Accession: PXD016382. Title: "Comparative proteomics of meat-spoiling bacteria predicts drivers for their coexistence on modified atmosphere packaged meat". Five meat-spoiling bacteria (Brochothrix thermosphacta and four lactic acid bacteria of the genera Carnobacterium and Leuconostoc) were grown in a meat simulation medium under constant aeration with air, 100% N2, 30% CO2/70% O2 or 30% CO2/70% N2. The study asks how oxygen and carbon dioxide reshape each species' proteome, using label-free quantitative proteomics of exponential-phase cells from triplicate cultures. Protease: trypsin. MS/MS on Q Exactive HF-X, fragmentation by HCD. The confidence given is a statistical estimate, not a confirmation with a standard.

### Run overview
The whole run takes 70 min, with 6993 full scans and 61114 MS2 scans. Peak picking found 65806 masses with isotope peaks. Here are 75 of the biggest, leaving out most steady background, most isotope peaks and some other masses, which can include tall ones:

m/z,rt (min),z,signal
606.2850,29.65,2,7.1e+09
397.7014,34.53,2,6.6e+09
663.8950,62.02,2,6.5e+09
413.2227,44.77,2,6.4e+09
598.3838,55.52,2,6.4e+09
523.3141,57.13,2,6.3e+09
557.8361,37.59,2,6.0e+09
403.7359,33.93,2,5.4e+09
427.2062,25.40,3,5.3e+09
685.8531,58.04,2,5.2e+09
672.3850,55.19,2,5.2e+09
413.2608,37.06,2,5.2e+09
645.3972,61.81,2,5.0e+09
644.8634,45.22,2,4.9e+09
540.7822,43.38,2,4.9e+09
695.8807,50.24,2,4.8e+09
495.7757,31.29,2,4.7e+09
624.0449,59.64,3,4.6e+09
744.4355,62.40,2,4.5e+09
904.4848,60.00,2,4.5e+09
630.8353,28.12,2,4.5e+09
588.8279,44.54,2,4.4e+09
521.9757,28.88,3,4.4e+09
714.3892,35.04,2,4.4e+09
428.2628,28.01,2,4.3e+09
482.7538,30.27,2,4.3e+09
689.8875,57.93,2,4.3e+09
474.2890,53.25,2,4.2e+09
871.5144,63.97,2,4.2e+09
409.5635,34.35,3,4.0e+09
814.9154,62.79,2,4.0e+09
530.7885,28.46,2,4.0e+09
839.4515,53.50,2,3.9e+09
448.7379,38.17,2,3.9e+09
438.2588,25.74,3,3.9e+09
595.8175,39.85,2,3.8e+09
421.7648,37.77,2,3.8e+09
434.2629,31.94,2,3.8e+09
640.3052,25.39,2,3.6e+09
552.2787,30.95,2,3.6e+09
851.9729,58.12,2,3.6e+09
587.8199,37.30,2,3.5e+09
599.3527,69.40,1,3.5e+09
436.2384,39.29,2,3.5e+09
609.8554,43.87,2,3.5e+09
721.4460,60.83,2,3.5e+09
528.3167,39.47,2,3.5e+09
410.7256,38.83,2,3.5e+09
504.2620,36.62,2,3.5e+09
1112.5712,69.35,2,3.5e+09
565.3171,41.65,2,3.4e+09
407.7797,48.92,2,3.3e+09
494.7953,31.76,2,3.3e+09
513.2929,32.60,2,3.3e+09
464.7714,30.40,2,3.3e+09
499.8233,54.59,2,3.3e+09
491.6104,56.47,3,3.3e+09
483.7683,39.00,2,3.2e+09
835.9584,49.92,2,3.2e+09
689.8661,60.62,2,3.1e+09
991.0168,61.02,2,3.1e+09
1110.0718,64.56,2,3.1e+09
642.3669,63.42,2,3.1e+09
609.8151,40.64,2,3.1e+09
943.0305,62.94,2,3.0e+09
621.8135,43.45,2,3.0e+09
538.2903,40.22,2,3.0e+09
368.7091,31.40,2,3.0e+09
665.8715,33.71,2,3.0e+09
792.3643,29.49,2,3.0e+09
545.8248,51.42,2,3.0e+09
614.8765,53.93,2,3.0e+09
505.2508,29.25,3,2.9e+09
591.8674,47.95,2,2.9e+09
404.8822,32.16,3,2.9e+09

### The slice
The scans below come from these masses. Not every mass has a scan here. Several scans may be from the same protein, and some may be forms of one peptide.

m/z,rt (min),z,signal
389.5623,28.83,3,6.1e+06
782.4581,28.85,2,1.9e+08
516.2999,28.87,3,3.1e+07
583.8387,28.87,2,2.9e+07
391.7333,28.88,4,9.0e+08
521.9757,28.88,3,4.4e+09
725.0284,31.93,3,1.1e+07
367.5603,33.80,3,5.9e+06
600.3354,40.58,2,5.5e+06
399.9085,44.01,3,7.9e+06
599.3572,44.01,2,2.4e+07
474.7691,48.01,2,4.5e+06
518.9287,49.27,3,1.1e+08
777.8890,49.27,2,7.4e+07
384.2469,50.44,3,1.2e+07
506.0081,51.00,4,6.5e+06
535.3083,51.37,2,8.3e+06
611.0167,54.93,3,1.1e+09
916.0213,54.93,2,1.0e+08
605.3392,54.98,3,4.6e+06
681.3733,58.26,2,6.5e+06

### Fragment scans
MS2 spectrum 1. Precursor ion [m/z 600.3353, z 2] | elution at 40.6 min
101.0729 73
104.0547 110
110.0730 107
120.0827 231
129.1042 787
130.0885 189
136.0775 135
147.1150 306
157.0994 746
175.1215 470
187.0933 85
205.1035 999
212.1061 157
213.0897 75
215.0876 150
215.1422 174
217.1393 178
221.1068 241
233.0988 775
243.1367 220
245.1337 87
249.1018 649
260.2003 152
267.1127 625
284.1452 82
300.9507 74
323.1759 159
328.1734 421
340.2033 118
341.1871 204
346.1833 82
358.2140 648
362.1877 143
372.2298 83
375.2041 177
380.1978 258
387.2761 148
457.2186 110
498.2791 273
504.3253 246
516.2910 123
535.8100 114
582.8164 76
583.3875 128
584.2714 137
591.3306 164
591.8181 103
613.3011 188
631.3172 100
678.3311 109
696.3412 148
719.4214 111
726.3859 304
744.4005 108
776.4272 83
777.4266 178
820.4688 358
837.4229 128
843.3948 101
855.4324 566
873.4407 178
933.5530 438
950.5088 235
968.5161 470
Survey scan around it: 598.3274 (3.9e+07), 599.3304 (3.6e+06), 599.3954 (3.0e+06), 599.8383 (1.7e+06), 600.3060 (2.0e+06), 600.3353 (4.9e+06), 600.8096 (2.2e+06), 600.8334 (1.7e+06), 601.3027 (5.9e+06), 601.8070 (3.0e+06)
Peptide: EHLTTNPFLK
Match confidence: confident, 99%
From: Protein kinase domain-containing protein (CKN69_09785, A0A7Z8G4W1)
Assigned peaks: 147.1150 (y1 +K) | 260.2003 (y2 +L) | 504.3253 (y4 +PF) | 719.4214 (y6 +TN) | 820.4688 (y7 +T) | 933.5530 (y8 +L) | 535.8100 (y9(2+) +H) | 267.1127 (b2 +EH) | 380.1978 (b3 +L) | 696.3412 (b6 +TTN) | 129.1042 (y1-H2O) | 130.0885 (y1-NH3) | 249.1018 (b2-H2O) | 362.1877 (b3-H2O) | 678.3311 (b6-H2O) | 591.3306 (prec-H2O(2+)) | 591.8181 (prec-NH3(2+)) | 110.0730 (immonium H) | 120.0827 (immonium F)

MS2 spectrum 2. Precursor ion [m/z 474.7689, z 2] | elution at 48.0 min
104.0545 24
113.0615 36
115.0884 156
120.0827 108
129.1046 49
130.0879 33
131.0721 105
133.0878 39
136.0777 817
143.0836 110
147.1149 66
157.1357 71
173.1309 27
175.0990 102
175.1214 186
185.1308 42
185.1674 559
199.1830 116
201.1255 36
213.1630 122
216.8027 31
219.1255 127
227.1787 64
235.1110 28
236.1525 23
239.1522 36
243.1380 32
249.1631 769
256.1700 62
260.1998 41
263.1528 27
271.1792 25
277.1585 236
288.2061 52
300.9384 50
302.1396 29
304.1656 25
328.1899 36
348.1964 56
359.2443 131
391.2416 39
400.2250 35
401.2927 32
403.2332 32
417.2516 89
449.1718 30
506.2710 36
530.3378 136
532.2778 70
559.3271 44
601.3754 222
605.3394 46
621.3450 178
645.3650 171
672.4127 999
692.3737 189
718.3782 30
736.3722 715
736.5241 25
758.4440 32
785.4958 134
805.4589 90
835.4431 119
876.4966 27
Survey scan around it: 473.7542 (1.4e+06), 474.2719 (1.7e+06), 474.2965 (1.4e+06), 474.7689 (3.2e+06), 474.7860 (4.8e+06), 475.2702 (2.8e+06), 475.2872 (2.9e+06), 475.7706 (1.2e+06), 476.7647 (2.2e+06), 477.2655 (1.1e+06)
Peptide: LVDFDAIR
Match confidence: confident, 99%
From: Protein kinase domain-containing protein (CKN69_09785, A0A7Z8G4W1)
Assigned peaks: 175.1214 (y1 +R) | 288.2061 (y2 +I) | 359.2443 (y3 +A) | 621.3450 (y5 +FD) | 736.3722 (y6 +D) | 835.4431 (y7 +V) | 213.1630 (b2 +LV) | 328.1899 (b3 +D) | 271.1792 (y2-NH3) | 185.1674 (a2) | 449.1718 (int(DFDA)) | 120.0827 (immonium F)
Probably mixed in: AALSVDMLK/2 at m/z 474.27, with 143.0836 (b2) | 147.1149 (y1) | 256.1700 (b3) | 260.1998 (y2) | 391.2416 (y3) | 506.2710 (y4) | 605.3394 (y5) | 692.3737 (y6) | 805.4589 (y7) | 876.4966 (y8)

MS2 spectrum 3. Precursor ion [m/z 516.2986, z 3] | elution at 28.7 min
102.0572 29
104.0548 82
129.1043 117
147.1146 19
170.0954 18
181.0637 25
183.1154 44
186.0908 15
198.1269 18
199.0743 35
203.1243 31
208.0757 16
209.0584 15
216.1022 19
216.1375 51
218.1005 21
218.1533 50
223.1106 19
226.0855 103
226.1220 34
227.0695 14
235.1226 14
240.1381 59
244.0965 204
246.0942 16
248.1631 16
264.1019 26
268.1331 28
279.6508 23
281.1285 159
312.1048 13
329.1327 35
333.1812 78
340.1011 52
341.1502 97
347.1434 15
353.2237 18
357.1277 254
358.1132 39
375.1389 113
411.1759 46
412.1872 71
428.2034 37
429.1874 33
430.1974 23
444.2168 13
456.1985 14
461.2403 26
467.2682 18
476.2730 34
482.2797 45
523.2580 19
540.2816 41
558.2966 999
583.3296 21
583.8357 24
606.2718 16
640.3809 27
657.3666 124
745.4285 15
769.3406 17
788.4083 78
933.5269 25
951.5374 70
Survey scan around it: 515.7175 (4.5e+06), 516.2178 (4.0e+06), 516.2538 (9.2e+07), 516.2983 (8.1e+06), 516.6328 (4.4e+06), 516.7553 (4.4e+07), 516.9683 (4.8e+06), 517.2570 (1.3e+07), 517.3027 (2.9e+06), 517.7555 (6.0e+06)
Peptide: GQ[-17.0265]VLSKPGTITPHTK
Match confidence: unlikely, 30%
From: Elongation factor Tu (tuf, A0A2R7ZTT3), if the peptide is right
Assigned peaks: 147.1146 (y1 +K) | 248.1631 (y2 +T) | 482.2797 (y4 +PH) | 583.3296 (y5 +T) | 951.5374 (y9) | 476.2730 (y9(2+)) | 583.8357 (y11(2+) +SK) | 640.3809 (y12(2+) +L) | 745.4285 (y14(2+) +Q[-17.0265]V) | 268.1331 (b3 +GQ[-17.0265]V) | 129.1043 (y1-H2O) | 933.5269 (y9-H2O) | 467.2682 (y9-H2O(2+)) | 240.1381 (a3)

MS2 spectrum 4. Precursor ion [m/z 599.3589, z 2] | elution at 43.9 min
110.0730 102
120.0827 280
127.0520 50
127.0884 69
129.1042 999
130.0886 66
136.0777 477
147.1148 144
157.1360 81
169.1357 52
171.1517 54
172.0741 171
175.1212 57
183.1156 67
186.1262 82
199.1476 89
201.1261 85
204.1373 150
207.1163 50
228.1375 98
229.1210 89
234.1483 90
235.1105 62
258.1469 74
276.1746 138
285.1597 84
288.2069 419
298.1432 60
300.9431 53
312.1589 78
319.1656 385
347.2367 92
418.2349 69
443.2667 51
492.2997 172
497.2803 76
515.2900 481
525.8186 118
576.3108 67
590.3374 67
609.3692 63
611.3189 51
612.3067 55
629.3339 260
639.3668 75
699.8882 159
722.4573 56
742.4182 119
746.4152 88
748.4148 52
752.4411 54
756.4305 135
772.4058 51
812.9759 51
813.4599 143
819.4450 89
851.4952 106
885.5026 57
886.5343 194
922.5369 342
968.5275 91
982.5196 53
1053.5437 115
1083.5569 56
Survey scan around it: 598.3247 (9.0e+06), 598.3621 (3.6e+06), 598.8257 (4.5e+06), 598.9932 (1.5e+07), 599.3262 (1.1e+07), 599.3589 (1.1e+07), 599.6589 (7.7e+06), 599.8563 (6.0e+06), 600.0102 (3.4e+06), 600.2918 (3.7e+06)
Peptide: FKAEIYVLSK
Match confidence: confident, 99%
From: Elongation factor Tu (tuf, A0A2R7ZTT3)
Assigned peaks: 147.1148 (y1 +K) | 234.1483 (y2 +S) | 347.2367 (y3 +L) | 609.3692 (y5 +YV) | 722.4573 (y6 +I) | 851.4952 (y7 +E) | 922.5369 (y8 +A) | 525.8186 (y9(2+) +K) | 276.1746 (b2 +FK) | 129.1042 (y1-H2O) | 130.0886 (y1-NH3) | 120.0827 (immonium F) | 136.0777 (immonium Y)

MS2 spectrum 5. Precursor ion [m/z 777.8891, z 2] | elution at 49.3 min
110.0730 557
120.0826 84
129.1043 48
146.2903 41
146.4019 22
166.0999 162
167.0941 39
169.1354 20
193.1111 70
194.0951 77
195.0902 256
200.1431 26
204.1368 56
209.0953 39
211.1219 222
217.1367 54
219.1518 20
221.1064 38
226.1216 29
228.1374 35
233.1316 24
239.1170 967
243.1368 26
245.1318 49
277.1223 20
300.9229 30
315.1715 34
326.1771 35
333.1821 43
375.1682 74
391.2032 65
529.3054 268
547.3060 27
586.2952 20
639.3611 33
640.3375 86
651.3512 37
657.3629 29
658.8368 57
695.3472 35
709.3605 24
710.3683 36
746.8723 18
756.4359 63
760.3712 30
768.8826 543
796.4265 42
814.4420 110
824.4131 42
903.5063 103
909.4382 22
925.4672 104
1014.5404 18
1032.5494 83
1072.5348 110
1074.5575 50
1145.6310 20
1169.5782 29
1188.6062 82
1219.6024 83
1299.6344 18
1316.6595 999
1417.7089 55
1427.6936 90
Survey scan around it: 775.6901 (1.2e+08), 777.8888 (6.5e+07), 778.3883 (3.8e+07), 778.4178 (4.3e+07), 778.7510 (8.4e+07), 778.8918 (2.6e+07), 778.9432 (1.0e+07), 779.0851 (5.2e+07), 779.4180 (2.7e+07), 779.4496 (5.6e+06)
Peptide: HTPFFTNYRPQF
Match confidence: confident, 99%
From: Elongation factor Tu (tuf, A0A2R7ZTT3)
Assigned peaks: 391.2032 (y3 +PQF) | 547.3060 (y4 +R) | 710.3683 (y5 +Y) | 824.4131 (y6 +N) | 925.4672 (y7 +T) | 1072.5348 (y8 +F) | 1219.6024 (y9 +F) | 1316.6595 (y10 +P) | 658.8368 (y10(2+)) | 1417.7089 (y11 +T) | 709.3605 (y11(2+)) | 239.1170 (b2 +HT) | 695.3472 (b11(2+)) | 277.1223 (y2-NH3) | 1299.6344 (y10-NH3) | 221.1064 (b2-H2O) | 211.1219 (a2) | 768.8826 (prec-H2O(2+)) | 217.1367 (int(PF-CO)) | 226.1216 (int(PQ)) | 245.1318 (int(PF)) | 110.0730 (immonium H) | 120.0826 (immonium F)

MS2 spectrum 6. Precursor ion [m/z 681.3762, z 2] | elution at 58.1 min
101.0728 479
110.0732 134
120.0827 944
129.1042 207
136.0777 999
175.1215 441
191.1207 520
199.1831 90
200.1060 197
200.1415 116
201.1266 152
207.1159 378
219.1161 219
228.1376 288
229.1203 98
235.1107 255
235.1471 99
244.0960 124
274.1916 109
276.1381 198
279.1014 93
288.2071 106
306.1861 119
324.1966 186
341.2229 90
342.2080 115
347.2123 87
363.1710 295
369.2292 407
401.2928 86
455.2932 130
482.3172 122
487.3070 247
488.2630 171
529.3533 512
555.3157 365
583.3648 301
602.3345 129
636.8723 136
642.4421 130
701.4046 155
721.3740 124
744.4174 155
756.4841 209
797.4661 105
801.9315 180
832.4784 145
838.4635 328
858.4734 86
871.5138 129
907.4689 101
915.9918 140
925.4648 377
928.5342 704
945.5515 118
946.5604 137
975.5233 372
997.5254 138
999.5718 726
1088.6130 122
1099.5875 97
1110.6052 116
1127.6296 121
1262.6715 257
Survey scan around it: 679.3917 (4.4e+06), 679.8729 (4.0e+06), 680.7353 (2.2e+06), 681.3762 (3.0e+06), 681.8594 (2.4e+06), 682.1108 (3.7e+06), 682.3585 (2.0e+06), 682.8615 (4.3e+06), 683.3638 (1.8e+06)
Peptide: YAQAGDNIGALLR
Match confidence: confident, 99%
From: Elongation factor Tu (tuf, A0A2R7ZTT3)
Assigned peaks: 175.1215 (y1 +R) | 288.2071 (y2 +L) | 401.2928 (y3 +L) | 529.3533 (y5 +GA) | 642.4421 (y6 +I) | 756.4841 (y7 +N) | 871.5138 (y8 +D) | 928.5342 (y9 +G) | 999.5718 (y10 +A) | 1127.6296 (y11 +Q) | 235.1107 (b2 +YA) | 363.1710 (b3 +Q) | 1110.6052 (y11-NH3) | 555.3157 (y11-H2O(2+)) | 207.1159 (a2) | 244.0960 (int(AGD)) | 101.0728 (immonium Q) | 136.0777 (immonium Y)

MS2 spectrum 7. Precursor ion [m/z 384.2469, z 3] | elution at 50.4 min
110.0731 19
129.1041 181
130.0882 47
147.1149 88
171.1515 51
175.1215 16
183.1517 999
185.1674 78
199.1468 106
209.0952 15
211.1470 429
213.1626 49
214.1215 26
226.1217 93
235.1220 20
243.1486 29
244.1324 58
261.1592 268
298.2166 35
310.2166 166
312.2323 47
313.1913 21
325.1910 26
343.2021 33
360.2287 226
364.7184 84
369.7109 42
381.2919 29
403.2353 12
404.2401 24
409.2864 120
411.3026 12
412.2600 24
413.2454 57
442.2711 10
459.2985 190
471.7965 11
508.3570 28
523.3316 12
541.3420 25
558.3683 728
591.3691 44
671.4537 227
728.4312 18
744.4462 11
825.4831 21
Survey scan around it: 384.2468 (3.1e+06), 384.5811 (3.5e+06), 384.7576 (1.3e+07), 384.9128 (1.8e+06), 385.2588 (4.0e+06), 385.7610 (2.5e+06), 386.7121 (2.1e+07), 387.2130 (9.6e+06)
Peptide: none found

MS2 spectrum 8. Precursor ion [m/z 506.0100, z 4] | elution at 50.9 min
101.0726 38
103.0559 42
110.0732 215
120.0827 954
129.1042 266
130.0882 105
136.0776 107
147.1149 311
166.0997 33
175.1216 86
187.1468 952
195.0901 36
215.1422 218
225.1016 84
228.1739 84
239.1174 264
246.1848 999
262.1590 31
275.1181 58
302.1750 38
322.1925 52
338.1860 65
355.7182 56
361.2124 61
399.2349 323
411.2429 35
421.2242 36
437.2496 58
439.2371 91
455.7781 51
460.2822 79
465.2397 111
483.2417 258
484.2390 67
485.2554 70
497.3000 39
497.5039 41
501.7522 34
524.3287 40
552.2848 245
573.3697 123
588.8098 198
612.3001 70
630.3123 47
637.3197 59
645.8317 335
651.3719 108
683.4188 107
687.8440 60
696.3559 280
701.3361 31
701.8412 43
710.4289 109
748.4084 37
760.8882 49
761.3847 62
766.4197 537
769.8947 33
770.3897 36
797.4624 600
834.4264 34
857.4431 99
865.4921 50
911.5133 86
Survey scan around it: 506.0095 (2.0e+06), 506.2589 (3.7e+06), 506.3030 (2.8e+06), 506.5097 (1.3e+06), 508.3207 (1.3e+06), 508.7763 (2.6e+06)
Peptide: HTPFFTNYRPQFYFR
Match confidence: confident, 99%
From: Elongation factor Tu (tuf, A0A2R7ZTT3)
Assigned peaks: 175.1216 (y1 +R) | 322.1925 (y2 +F) | 485.2554 (y3 +Y) | 857.4431 (y6 +PQF) | 588.8098 (y8(2+) +YR) | 645.8317 (y9(2+) +N) | 696.3559 (y10(2+) +T) | 769.8947 (y11(2+) +F) | 239.1174 (b2 +HT) | 483.2417 (b4 +PF) | 630.3123 (b5 +F) | 637.3197 (y9-NH3(2+)) | 687.8440 (y10-NH3(2+)) | 760.8882 (y11-H2O(2+)) | 761.3847 (y11-NH3(2+)) | 834.4264 (y12-H2O(2+)) | 612.3001 (b5-H2O) | 501.7522 (prec-NH3(4+)) | 101.0726 (immonium Q) | 110.0732 (immonium H) | 120.0827 (immonium F) | 136.0776 (immonium Y) | 770.3897 (y11(2+) iso1)

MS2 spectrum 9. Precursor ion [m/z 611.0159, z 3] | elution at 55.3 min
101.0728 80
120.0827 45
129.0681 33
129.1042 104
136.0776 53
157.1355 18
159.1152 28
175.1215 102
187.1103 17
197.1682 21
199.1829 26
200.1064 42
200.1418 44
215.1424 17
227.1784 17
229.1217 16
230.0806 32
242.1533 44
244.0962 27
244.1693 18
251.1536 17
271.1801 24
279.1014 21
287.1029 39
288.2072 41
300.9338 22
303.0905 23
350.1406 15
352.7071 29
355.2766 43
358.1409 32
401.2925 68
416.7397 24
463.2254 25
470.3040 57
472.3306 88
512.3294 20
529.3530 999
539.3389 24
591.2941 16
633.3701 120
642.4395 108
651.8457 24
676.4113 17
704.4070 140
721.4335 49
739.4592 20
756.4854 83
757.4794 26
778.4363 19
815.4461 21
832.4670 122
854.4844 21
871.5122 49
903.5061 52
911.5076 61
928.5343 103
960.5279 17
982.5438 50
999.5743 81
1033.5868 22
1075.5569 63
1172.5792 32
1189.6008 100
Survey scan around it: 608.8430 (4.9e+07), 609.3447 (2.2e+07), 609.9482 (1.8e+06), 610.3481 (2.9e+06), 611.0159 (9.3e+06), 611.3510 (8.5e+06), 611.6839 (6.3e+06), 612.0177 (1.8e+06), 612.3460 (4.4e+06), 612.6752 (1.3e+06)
Relative to scan 6, this peptide measures about 469.29 Da heavier. Recurring here: scan 6's y2, y3, y5, y6, y7, y8, y9 and y10. Moved by the same mass: that scan's b2 to 704.4070 (b6 here), b3 to 832.4670 (b7 here).
Peptide: KLLDYAQAGDNIGALLR
Match confidence: confident, 99%
From: Elongation factor Tu (tuf, A0A2R7ZTT3)
Assigned peaks: 175.1215 (y1 +R) | 288.2072 (y2 +L) | 401.2925 (y3 +L) | 472.3306 (y4 +A) | 529.3530 (y5 +G) | 642.4395 (y6 +I) | 756.4854 (y7 +N) | 871.5122 (y8 +D) | 928.5343 (y9 +G) | 999.5743 (y10 +A) | 355.2766 (b3 +KLL) | 470.3040 (b4 +D) | 633.3701 (b5 +Y) | 704.4070 (b6 +A) | 352.7071 (b6(2+)) | 832.4670 (b7 +Q) | 416.7397 (b7(2+)) | 903.5061 (b8 +A) | 960.5279 (b9 +G) | 1075.5569 (b10 +D) | 1189.6008 (b11 +N) | 651.8457 (b12(2+) +I) | 271.1801 (y2-NH3) | 512.3294 (y5-NH3) | 739.4592 (y7-NH3) | 854.4844 (y8-NH3) | 911.5076 (y9-NH3) | 982.5438 (y10-NH3) | 815.4461 (b7-NH3) | 1172.5792 (b11-NH3) | 676.4113 (a6) | 129.0681 (int(AG)) | 199.1829 (int(LL-CO)) | 200.1064 (int(AQ)) | 227.1784 (int(LL)) | 229.1217 (int(LD)) | 230.0806 (int(DN)) | 242.1533 (int(IGA)) | 244.0962 (int(AGD)) | 279.1014 (int(DY)) | 287.1029 (int(GDN)) | 350.1406 (int(DYA)) | 358.1409 (int(AGDN)) | 463.2254 (int(LDYA)) | 101.0728 (immonium Q) | 136.0776 (immonium Y)

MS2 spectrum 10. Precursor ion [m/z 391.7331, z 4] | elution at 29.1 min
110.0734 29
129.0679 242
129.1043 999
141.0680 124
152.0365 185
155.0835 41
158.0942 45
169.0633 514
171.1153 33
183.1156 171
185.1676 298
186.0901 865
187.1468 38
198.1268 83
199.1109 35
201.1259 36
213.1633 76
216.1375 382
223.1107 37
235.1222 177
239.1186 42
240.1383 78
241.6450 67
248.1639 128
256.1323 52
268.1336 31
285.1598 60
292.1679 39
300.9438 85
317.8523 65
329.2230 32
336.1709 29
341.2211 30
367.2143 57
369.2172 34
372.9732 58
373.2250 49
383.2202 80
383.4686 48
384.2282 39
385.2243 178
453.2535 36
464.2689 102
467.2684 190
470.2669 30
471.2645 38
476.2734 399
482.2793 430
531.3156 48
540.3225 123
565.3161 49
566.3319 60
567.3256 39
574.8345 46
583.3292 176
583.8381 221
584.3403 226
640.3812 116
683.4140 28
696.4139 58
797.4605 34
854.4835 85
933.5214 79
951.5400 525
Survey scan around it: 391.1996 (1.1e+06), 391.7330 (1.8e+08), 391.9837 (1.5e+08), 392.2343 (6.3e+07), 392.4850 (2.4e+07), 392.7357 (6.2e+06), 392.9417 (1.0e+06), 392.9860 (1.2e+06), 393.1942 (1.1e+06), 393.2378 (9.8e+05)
Peptide: GQVLSKPGTITPHTK
Match confidence: confident, 99%
From: Elongation factor Tu (tuf, A0A2R7ZTT3)
Assigned peaks: 248.1639 (y2 +TK) | 385.2243 (y3 +H) | 482.2793 (y4 +P) | 241.6450 (y4(2+)) | 583.3292 (y5 +T) | 292.1679 (y5(2+)) | 696.4139 (y6 +I) | 797.4605 (y7 +T) | 854.4835 (y8 +G) | 951.5400 (y9 +P) | 476.2734 (y9(2+)) | 317.8523 (y9(3+)) | 540.3225 (y10(2+) +K) | 583.8381 (y11(2+) +S) | 640.3812 (y12(2+) +L) | 186.0901 (b2 +GQ) | 285.1598 (b3 +V) | 384.2282 (b8(2+)) | 129.1043 (y1-H2O) | 367.2143 (y3-H2O) | 464.2689 (y4-H2O) | 565.3161 (y5-H2O) | 933.5214 (y9-H2O) | 531.3156 (y10-H2O(2+)) | 574.8345 (y11-H2O(2+)) | 169.0633 (b2-NH3) | 268.1336 (b3-NH3) | 467.2684 (b5-H2O) | 158.0942 (a2) | 155.0835 (int(PG)) | 171.1153 (int(TP-CO)) | 183.1156 (int(LS-H2O)) | 185.1676 (int(VL-CO)) | 198.1268 (int(SK-H2O)) | 199.1109 (int(TP)) | 201.1259 (int(LS)) | 213.1633 (int(VL)) | 216.1375 (int(SK)) | 235.1222 (int(PH)) | 239.1186 (int(HT)) | 256.1323 (int(PGT)) | 329.2230 (int(LSK)) | 336.1709 (int(TPH)) | 341.2211 (int(QVL)) | 369.2172 (int(PGTI)) | 470.2669 (int(PGTIT)) | 567.3256 (int(PGTITP)) | 110.0734 (immonium H) | 584.3403 (y11(2+) iso1)

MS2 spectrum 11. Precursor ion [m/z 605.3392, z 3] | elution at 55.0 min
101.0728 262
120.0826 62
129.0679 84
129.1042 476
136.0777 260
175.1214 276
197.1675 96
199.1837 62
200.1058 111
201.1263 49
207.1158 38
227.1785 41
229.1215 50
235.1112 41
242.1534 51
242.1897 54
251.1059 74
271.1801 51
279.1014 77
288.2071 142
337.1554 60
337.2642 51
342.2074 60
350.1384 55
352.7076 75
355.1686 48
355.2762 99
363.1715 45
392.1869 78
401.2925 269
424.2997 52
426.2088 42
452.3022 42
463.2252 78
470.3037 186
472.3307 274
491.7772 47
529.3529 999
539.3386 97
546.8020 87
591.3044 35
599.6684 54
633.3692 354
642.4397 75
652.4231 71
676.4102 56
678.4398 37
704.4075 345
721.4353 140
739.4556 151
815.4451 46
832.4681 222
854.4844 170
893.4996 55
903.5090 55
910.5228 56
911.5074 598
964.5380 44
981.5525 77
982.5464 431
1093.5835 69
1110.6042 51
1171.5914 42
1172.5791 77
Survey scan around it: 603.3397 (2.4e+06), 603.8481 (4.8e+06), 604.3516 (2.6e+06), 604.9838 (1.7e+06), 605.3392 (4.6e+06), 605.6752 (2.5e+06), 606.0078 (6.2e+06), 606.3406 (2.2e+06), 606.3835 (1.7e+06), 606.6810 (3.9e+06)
Relative to scan 9, the neutral mass is about 17.03 Da lighter. Shared peaks include that scan's b7, b8, y1, y2, y3, y4, y5 and y6. Moved by the same mass: scan 9's b11 to 1172.5791, y7 to 739.4556, y8 to 854.4844, y9 to 911.5074, y10 to 982.5464.
Peptide: KLLDYAQAGDN[-17.0265]IGALLR
Match confidence: likely, 75%
From: Elongation factor Tu (tuf, A0A2R7ZTT3), if the peptide is right
Assigned peaks: 175.1214 (y1 +R) | 288.2071 (y2 +L) | 401.2925 (y3 +L) | 472.3307 (y4 +A) | 529.3529 (y5 +G) | 642.4397 (y6 +I) | 739.4556 (y7 +N[-17.0265]) | 854.4844 (y8 +D) | 911.5074 (y9 +G) | 982.5464 (y10 +A) | 491.7772 (y10(2+)) | 1110.6042 (y11 +Q) | 242.1897 (b2 +KL) | 355.2762 (b3 +L) | 470.3037 (b4 +D) | 633.3692 (b5 +Y) | 704.4075 (b6 +A) | 352.7076 (b6(2+)) | 832.4681 (b7 +Q) | 903.5090 (b8 +A) | 1172.5791 (b11 +GDN[-17.0265]) | 271.1801 (y2-NH3) | 893.4996 (y9-H2O) | 964.5380 (y10-H2O) | 1093.5835 (y11-NH3) | 546.8020 (y11-H2O(2+)) | 337.2642 (b3-H2O) | 815.4451 (b7-NH3) | 676.4102 (a6) | 599.6684 (prec-NH3(3+)) | 129.0679 (int(AG)) | 199.1837 (int(LL-CO)) | 200.1058 (int(AQ)) | 201.1263 (int(LD-CO)) | 207.1158 (int(YA-CO)) | 227.1785 (int(LL)) | 229.1215 (int(LD)) | 235.1112 (int(YA)) | 242.1534 (int(IGA)) | 251.1059 (int(DY-CO)) | 279.1014 (int(DY)) | 342.2074 (int(LLD)) | 350.1384 (int(DYA)) | 363.1715 (int(YAQ)) | 392.1869 (int(LDY)) | 463.2252 (int(LDYA)) | 101.0728 (immonium Q) | 136.0777 (immonium Y)

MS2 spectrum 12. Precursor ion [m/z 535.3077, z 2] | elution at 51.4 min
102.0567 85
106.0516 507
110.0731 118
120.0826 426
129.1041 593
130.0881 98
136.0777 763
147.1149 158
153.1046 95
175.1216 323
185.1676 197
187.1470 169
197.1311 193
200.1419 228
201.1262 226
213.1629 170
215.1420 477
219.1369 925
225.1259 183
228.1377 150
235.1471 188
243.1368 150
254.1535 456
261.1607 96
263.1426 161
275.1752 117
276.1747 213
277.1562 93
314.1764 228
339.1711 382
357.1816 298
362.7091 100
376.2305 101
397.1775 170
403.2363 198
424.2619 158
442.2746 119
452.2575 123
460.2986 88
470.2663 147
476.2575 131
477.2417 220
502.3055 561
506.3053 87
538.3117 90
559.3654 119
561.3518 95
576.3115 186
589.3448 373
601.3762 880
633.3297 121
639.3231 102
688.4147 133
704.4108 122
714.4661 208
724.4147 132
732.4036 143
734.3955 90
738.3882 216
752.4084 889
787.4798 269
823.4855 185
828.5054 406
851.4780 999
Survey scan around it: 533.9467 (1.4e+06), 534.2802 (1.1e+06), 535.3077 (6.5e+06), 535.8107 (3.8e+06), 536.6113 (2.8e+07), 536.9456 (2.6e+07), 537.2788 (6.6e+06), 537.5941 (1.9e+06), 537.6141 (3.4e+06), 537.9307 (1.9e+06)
Peptide: FKAEIYVLS
Match confidence: confident, 99%
From: Elongation factor Tu (tuf, A0A2R7ZTT3)
Assigned peaks: 106.0516 (y1 +S) | 219.1369 (y2 +L) | 276.1747 (b2 +FK) | 476.2575 (b4 +AE) | 589.3448 (b5 +I) | 752.4084 (b6 +Y) | 851.4780 (b7 +V) | 201.1262 (y2-H2O) | 734.3955 (b6-H2O) | 561.3518 (a5) | 724.4147 (a6) | 823.4855 (a7) | 314.1764 (int(AEI)) | 376.2305 (int(IYV)) | 442.2746 (int(KAEI)) | 477.2417 (int(AEIY)) | 102.0567 (immonium E) | 120.0826 (immonium F) | 136.0777 (immonium Y)

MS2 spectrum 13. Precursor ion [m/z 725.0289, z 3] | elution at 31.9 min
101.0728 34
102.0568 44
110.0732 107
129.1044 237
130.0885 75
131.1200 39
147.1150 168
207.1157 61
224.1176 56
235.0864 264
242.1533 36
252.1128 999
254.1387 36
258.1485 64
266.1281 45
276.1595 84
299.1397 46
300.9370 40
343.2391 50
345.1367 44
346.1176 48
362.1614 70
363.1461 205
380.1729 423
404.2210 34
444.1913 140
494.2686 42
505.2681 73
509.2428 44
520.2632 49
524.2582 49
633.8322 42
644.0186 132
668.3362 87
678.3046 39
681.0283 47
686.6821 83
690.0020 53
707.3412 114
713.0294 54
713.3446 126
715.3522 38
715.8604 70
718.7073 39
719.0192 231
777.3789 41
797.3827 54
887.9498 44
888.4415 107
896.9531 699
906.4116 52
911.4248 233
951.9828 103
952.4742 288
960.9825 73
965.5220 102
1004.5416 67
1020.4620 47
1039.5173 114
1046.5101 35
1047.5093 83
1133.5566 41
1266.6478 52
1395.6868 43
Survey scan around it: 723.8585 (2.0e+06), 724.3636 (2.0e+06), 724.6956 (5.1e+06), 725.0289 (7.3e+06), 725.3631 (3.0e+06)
Peptide: unknown

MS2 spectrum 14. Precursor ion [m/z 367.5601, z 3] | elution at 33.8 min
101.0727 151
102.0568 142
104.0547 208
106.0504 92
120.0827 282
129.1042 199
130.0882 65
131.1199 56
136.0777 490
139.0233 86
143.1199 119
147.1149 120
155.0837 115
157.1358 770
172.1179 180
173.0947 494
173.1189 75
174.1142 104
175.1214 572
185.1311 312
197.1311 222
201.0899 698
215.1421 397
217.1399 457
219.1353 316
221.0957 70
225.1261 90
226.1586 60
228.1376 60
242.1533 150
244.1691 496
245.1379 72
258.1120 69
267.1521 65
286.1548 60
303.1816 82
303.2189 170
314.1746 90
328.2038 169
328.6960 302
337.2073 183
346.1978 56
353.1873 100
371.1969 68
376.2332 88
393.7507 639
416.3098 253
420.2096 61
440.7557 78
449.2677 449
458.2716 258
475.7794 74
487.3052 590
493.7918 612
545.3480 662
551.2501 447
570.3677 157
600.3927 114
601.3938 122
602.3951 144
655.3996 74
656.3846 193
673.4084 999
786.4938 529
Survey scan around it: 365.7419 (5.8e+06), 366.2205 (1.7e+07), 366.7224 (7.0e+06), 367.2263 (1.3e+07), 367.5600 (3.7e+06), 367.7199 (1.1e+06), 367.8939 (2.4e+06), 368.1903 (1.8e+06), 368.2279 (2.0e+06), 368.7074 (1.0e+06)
Peptide: no peptide assigned

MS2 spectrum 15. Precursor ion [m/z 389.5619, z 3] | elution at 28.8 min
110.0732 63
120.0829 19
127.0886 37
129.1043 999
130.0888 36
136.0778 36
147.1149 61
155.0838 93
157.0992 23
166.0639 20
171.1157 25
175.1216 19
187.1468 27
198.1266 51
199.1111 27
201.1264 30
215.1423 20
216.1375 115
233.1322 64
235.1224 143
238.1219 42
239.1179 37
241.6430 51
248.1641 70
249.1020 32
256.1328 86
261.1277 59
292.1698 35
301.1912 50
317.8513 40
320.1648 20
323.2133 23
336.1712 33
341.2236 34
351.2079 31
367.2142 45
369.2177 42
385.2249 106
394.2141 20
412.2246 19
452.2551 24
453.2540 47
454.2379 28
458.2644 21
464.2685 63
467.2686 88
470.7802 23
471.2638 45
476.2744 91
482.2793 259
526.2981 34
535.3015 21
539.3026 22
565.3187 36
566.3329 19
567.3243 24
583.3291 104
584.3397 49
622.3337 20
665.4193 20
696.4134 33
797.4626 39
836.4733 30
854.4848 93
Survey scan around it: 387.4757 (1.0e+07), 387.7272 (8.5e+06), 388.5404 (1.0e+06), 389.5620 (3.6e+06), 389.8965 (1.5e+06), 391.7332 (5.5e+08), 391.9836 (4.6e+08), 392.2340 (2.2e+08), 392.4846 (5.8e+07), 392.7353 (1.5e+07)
Compared with scan 10, this peptide measures about 397.24 Da lighter. Recurring here: scan 10's y4(2+), y5, y5(2+), y6, y7, y8, y9(2+) and y9(3+).
Peptide: SKPGTITPHTK
Match confidence: confident, 98%
From: Elongation factor Tu (tuf, A0A2R7ZTT3)
Assigned peaks: 147.1149 (y1 +K) | 248.1641 (y2 +T) | 385.2249 (y3 +H) | 482.2793 (y4 +P) | 241.6430 (y4(2+)) | 583.3291 (y5 +T) | 292.1698 (y5(2+)) | 696.4134 (y6 +I) | 797.4626 (y7 +T) | 854.4848 (y8 +G) | 476.2744 (y9(2+) +P) | 317.8513 (y9(3+)) | 216.1375 (b2 +SK) | 157.0992 (b3(2+) +P) | 471.2638 (b5 +GT) | 129.1043 (y1-H2O) | 130.0888 (y1-NH3) | 367.2142 (y3-H2O) | 464.2685 (y4-H2O) | 233.1322 (y4-NH3(2+)) | 565.3187 (y5-H2O) | 836.4733 (y8-H2O) | 467.2686 (y9-H2O(2+)) | 198.1266 (b2-H2O) | 199.1111 (b2-NH3) | 453.2540 (b5-H2O) | 454.2379 (b5-NH3) | 566.3329 (b6-H2O) | 567.3243 (b6-NH3) | 127.0886 (int(PG-CO)) | 155.0838 (int(PG)) | 187.1468 (int(TI-CO)) | 215.1423 (int(TI)) | 235.1224 (int(PH)) | 238.1219 (int(PGT-H2O)) | 239.1179 (int(HT)) | 256.1328 (int(PGT)) | 336.1712 (int(TPH)) | 369.2177 (int(PGTI)) | 110.0732 (immonium H)

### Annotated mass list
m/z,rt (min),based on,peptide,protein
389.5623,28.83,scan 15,SKPGTITPHTK,tuf
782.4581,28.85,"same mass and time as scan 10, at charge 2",GQVLSKPGTITPHTK,tuf
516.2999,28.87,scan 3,GQ[-17.0265]VLSKPGTITPHTK (only a guess),"tuf, if the peptide is right"
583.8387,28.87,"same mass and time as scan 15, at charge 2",SKPGTITPHTK,tuf
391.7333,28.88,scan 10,GQVLSKPGTITPHTK,tuf
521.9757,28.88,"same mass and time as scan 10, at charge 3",GQVLSKPGTITPHTK,tuf
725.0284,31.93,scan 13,not assigned,-
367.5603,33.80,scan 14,not assigned,-
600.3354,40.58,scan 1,EHLTTNPFLK,Protein kinase domain-containing protein (A0A7Z8G4W1)
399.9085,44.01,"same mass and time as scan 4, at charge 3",FKAEIYVLSK,tuf
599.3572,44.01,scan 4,FKAEIYVLSK,tuf
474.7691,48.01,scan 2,LVDFDAIR,Protein kinase domain-containing protein (A0A7Z8G4W1)
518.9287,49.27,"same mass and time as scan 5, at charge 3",HTPFFTNYRPQF,tuf
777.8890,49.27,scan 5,HTPFFTNYRPQF,tuf
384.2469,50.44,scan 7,not assigned,-
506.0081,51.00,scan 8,HTPFFTNYRPQFYFR,tuf
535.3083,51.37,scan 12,FKAEIYVLS,tuf
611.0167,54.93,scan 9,KLLDYAQAGDNIGALLR,tuf
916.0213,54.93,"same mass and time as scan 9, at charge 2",KLLDYAQAGDNIGALLR,tuf
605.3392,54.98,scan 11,KLLDYAQAGDN[-17.0265]IGALLR (uncertain),"tuf, if the peptide is right"
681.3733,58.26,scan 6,YAQAGDNIGALLR,tuf

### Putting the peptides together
- Scans 1 and 2: 2 peptides of Protein kinase domain-containing protein (CKN69_09785, A0A7Z8G4W1). These scans cover residues 139-146 and 199-208 of its 393 residues.
- Scans 4, 5, 6, 8, 9, 10, 12 and 15: 8 peptides of Elongation factor Tu (tuf, A0A2R7ZTT3). These scans cover residues 265-281, 291-315 and 321-335 of its 395 residues. Scans 3 and 11 may belong here too.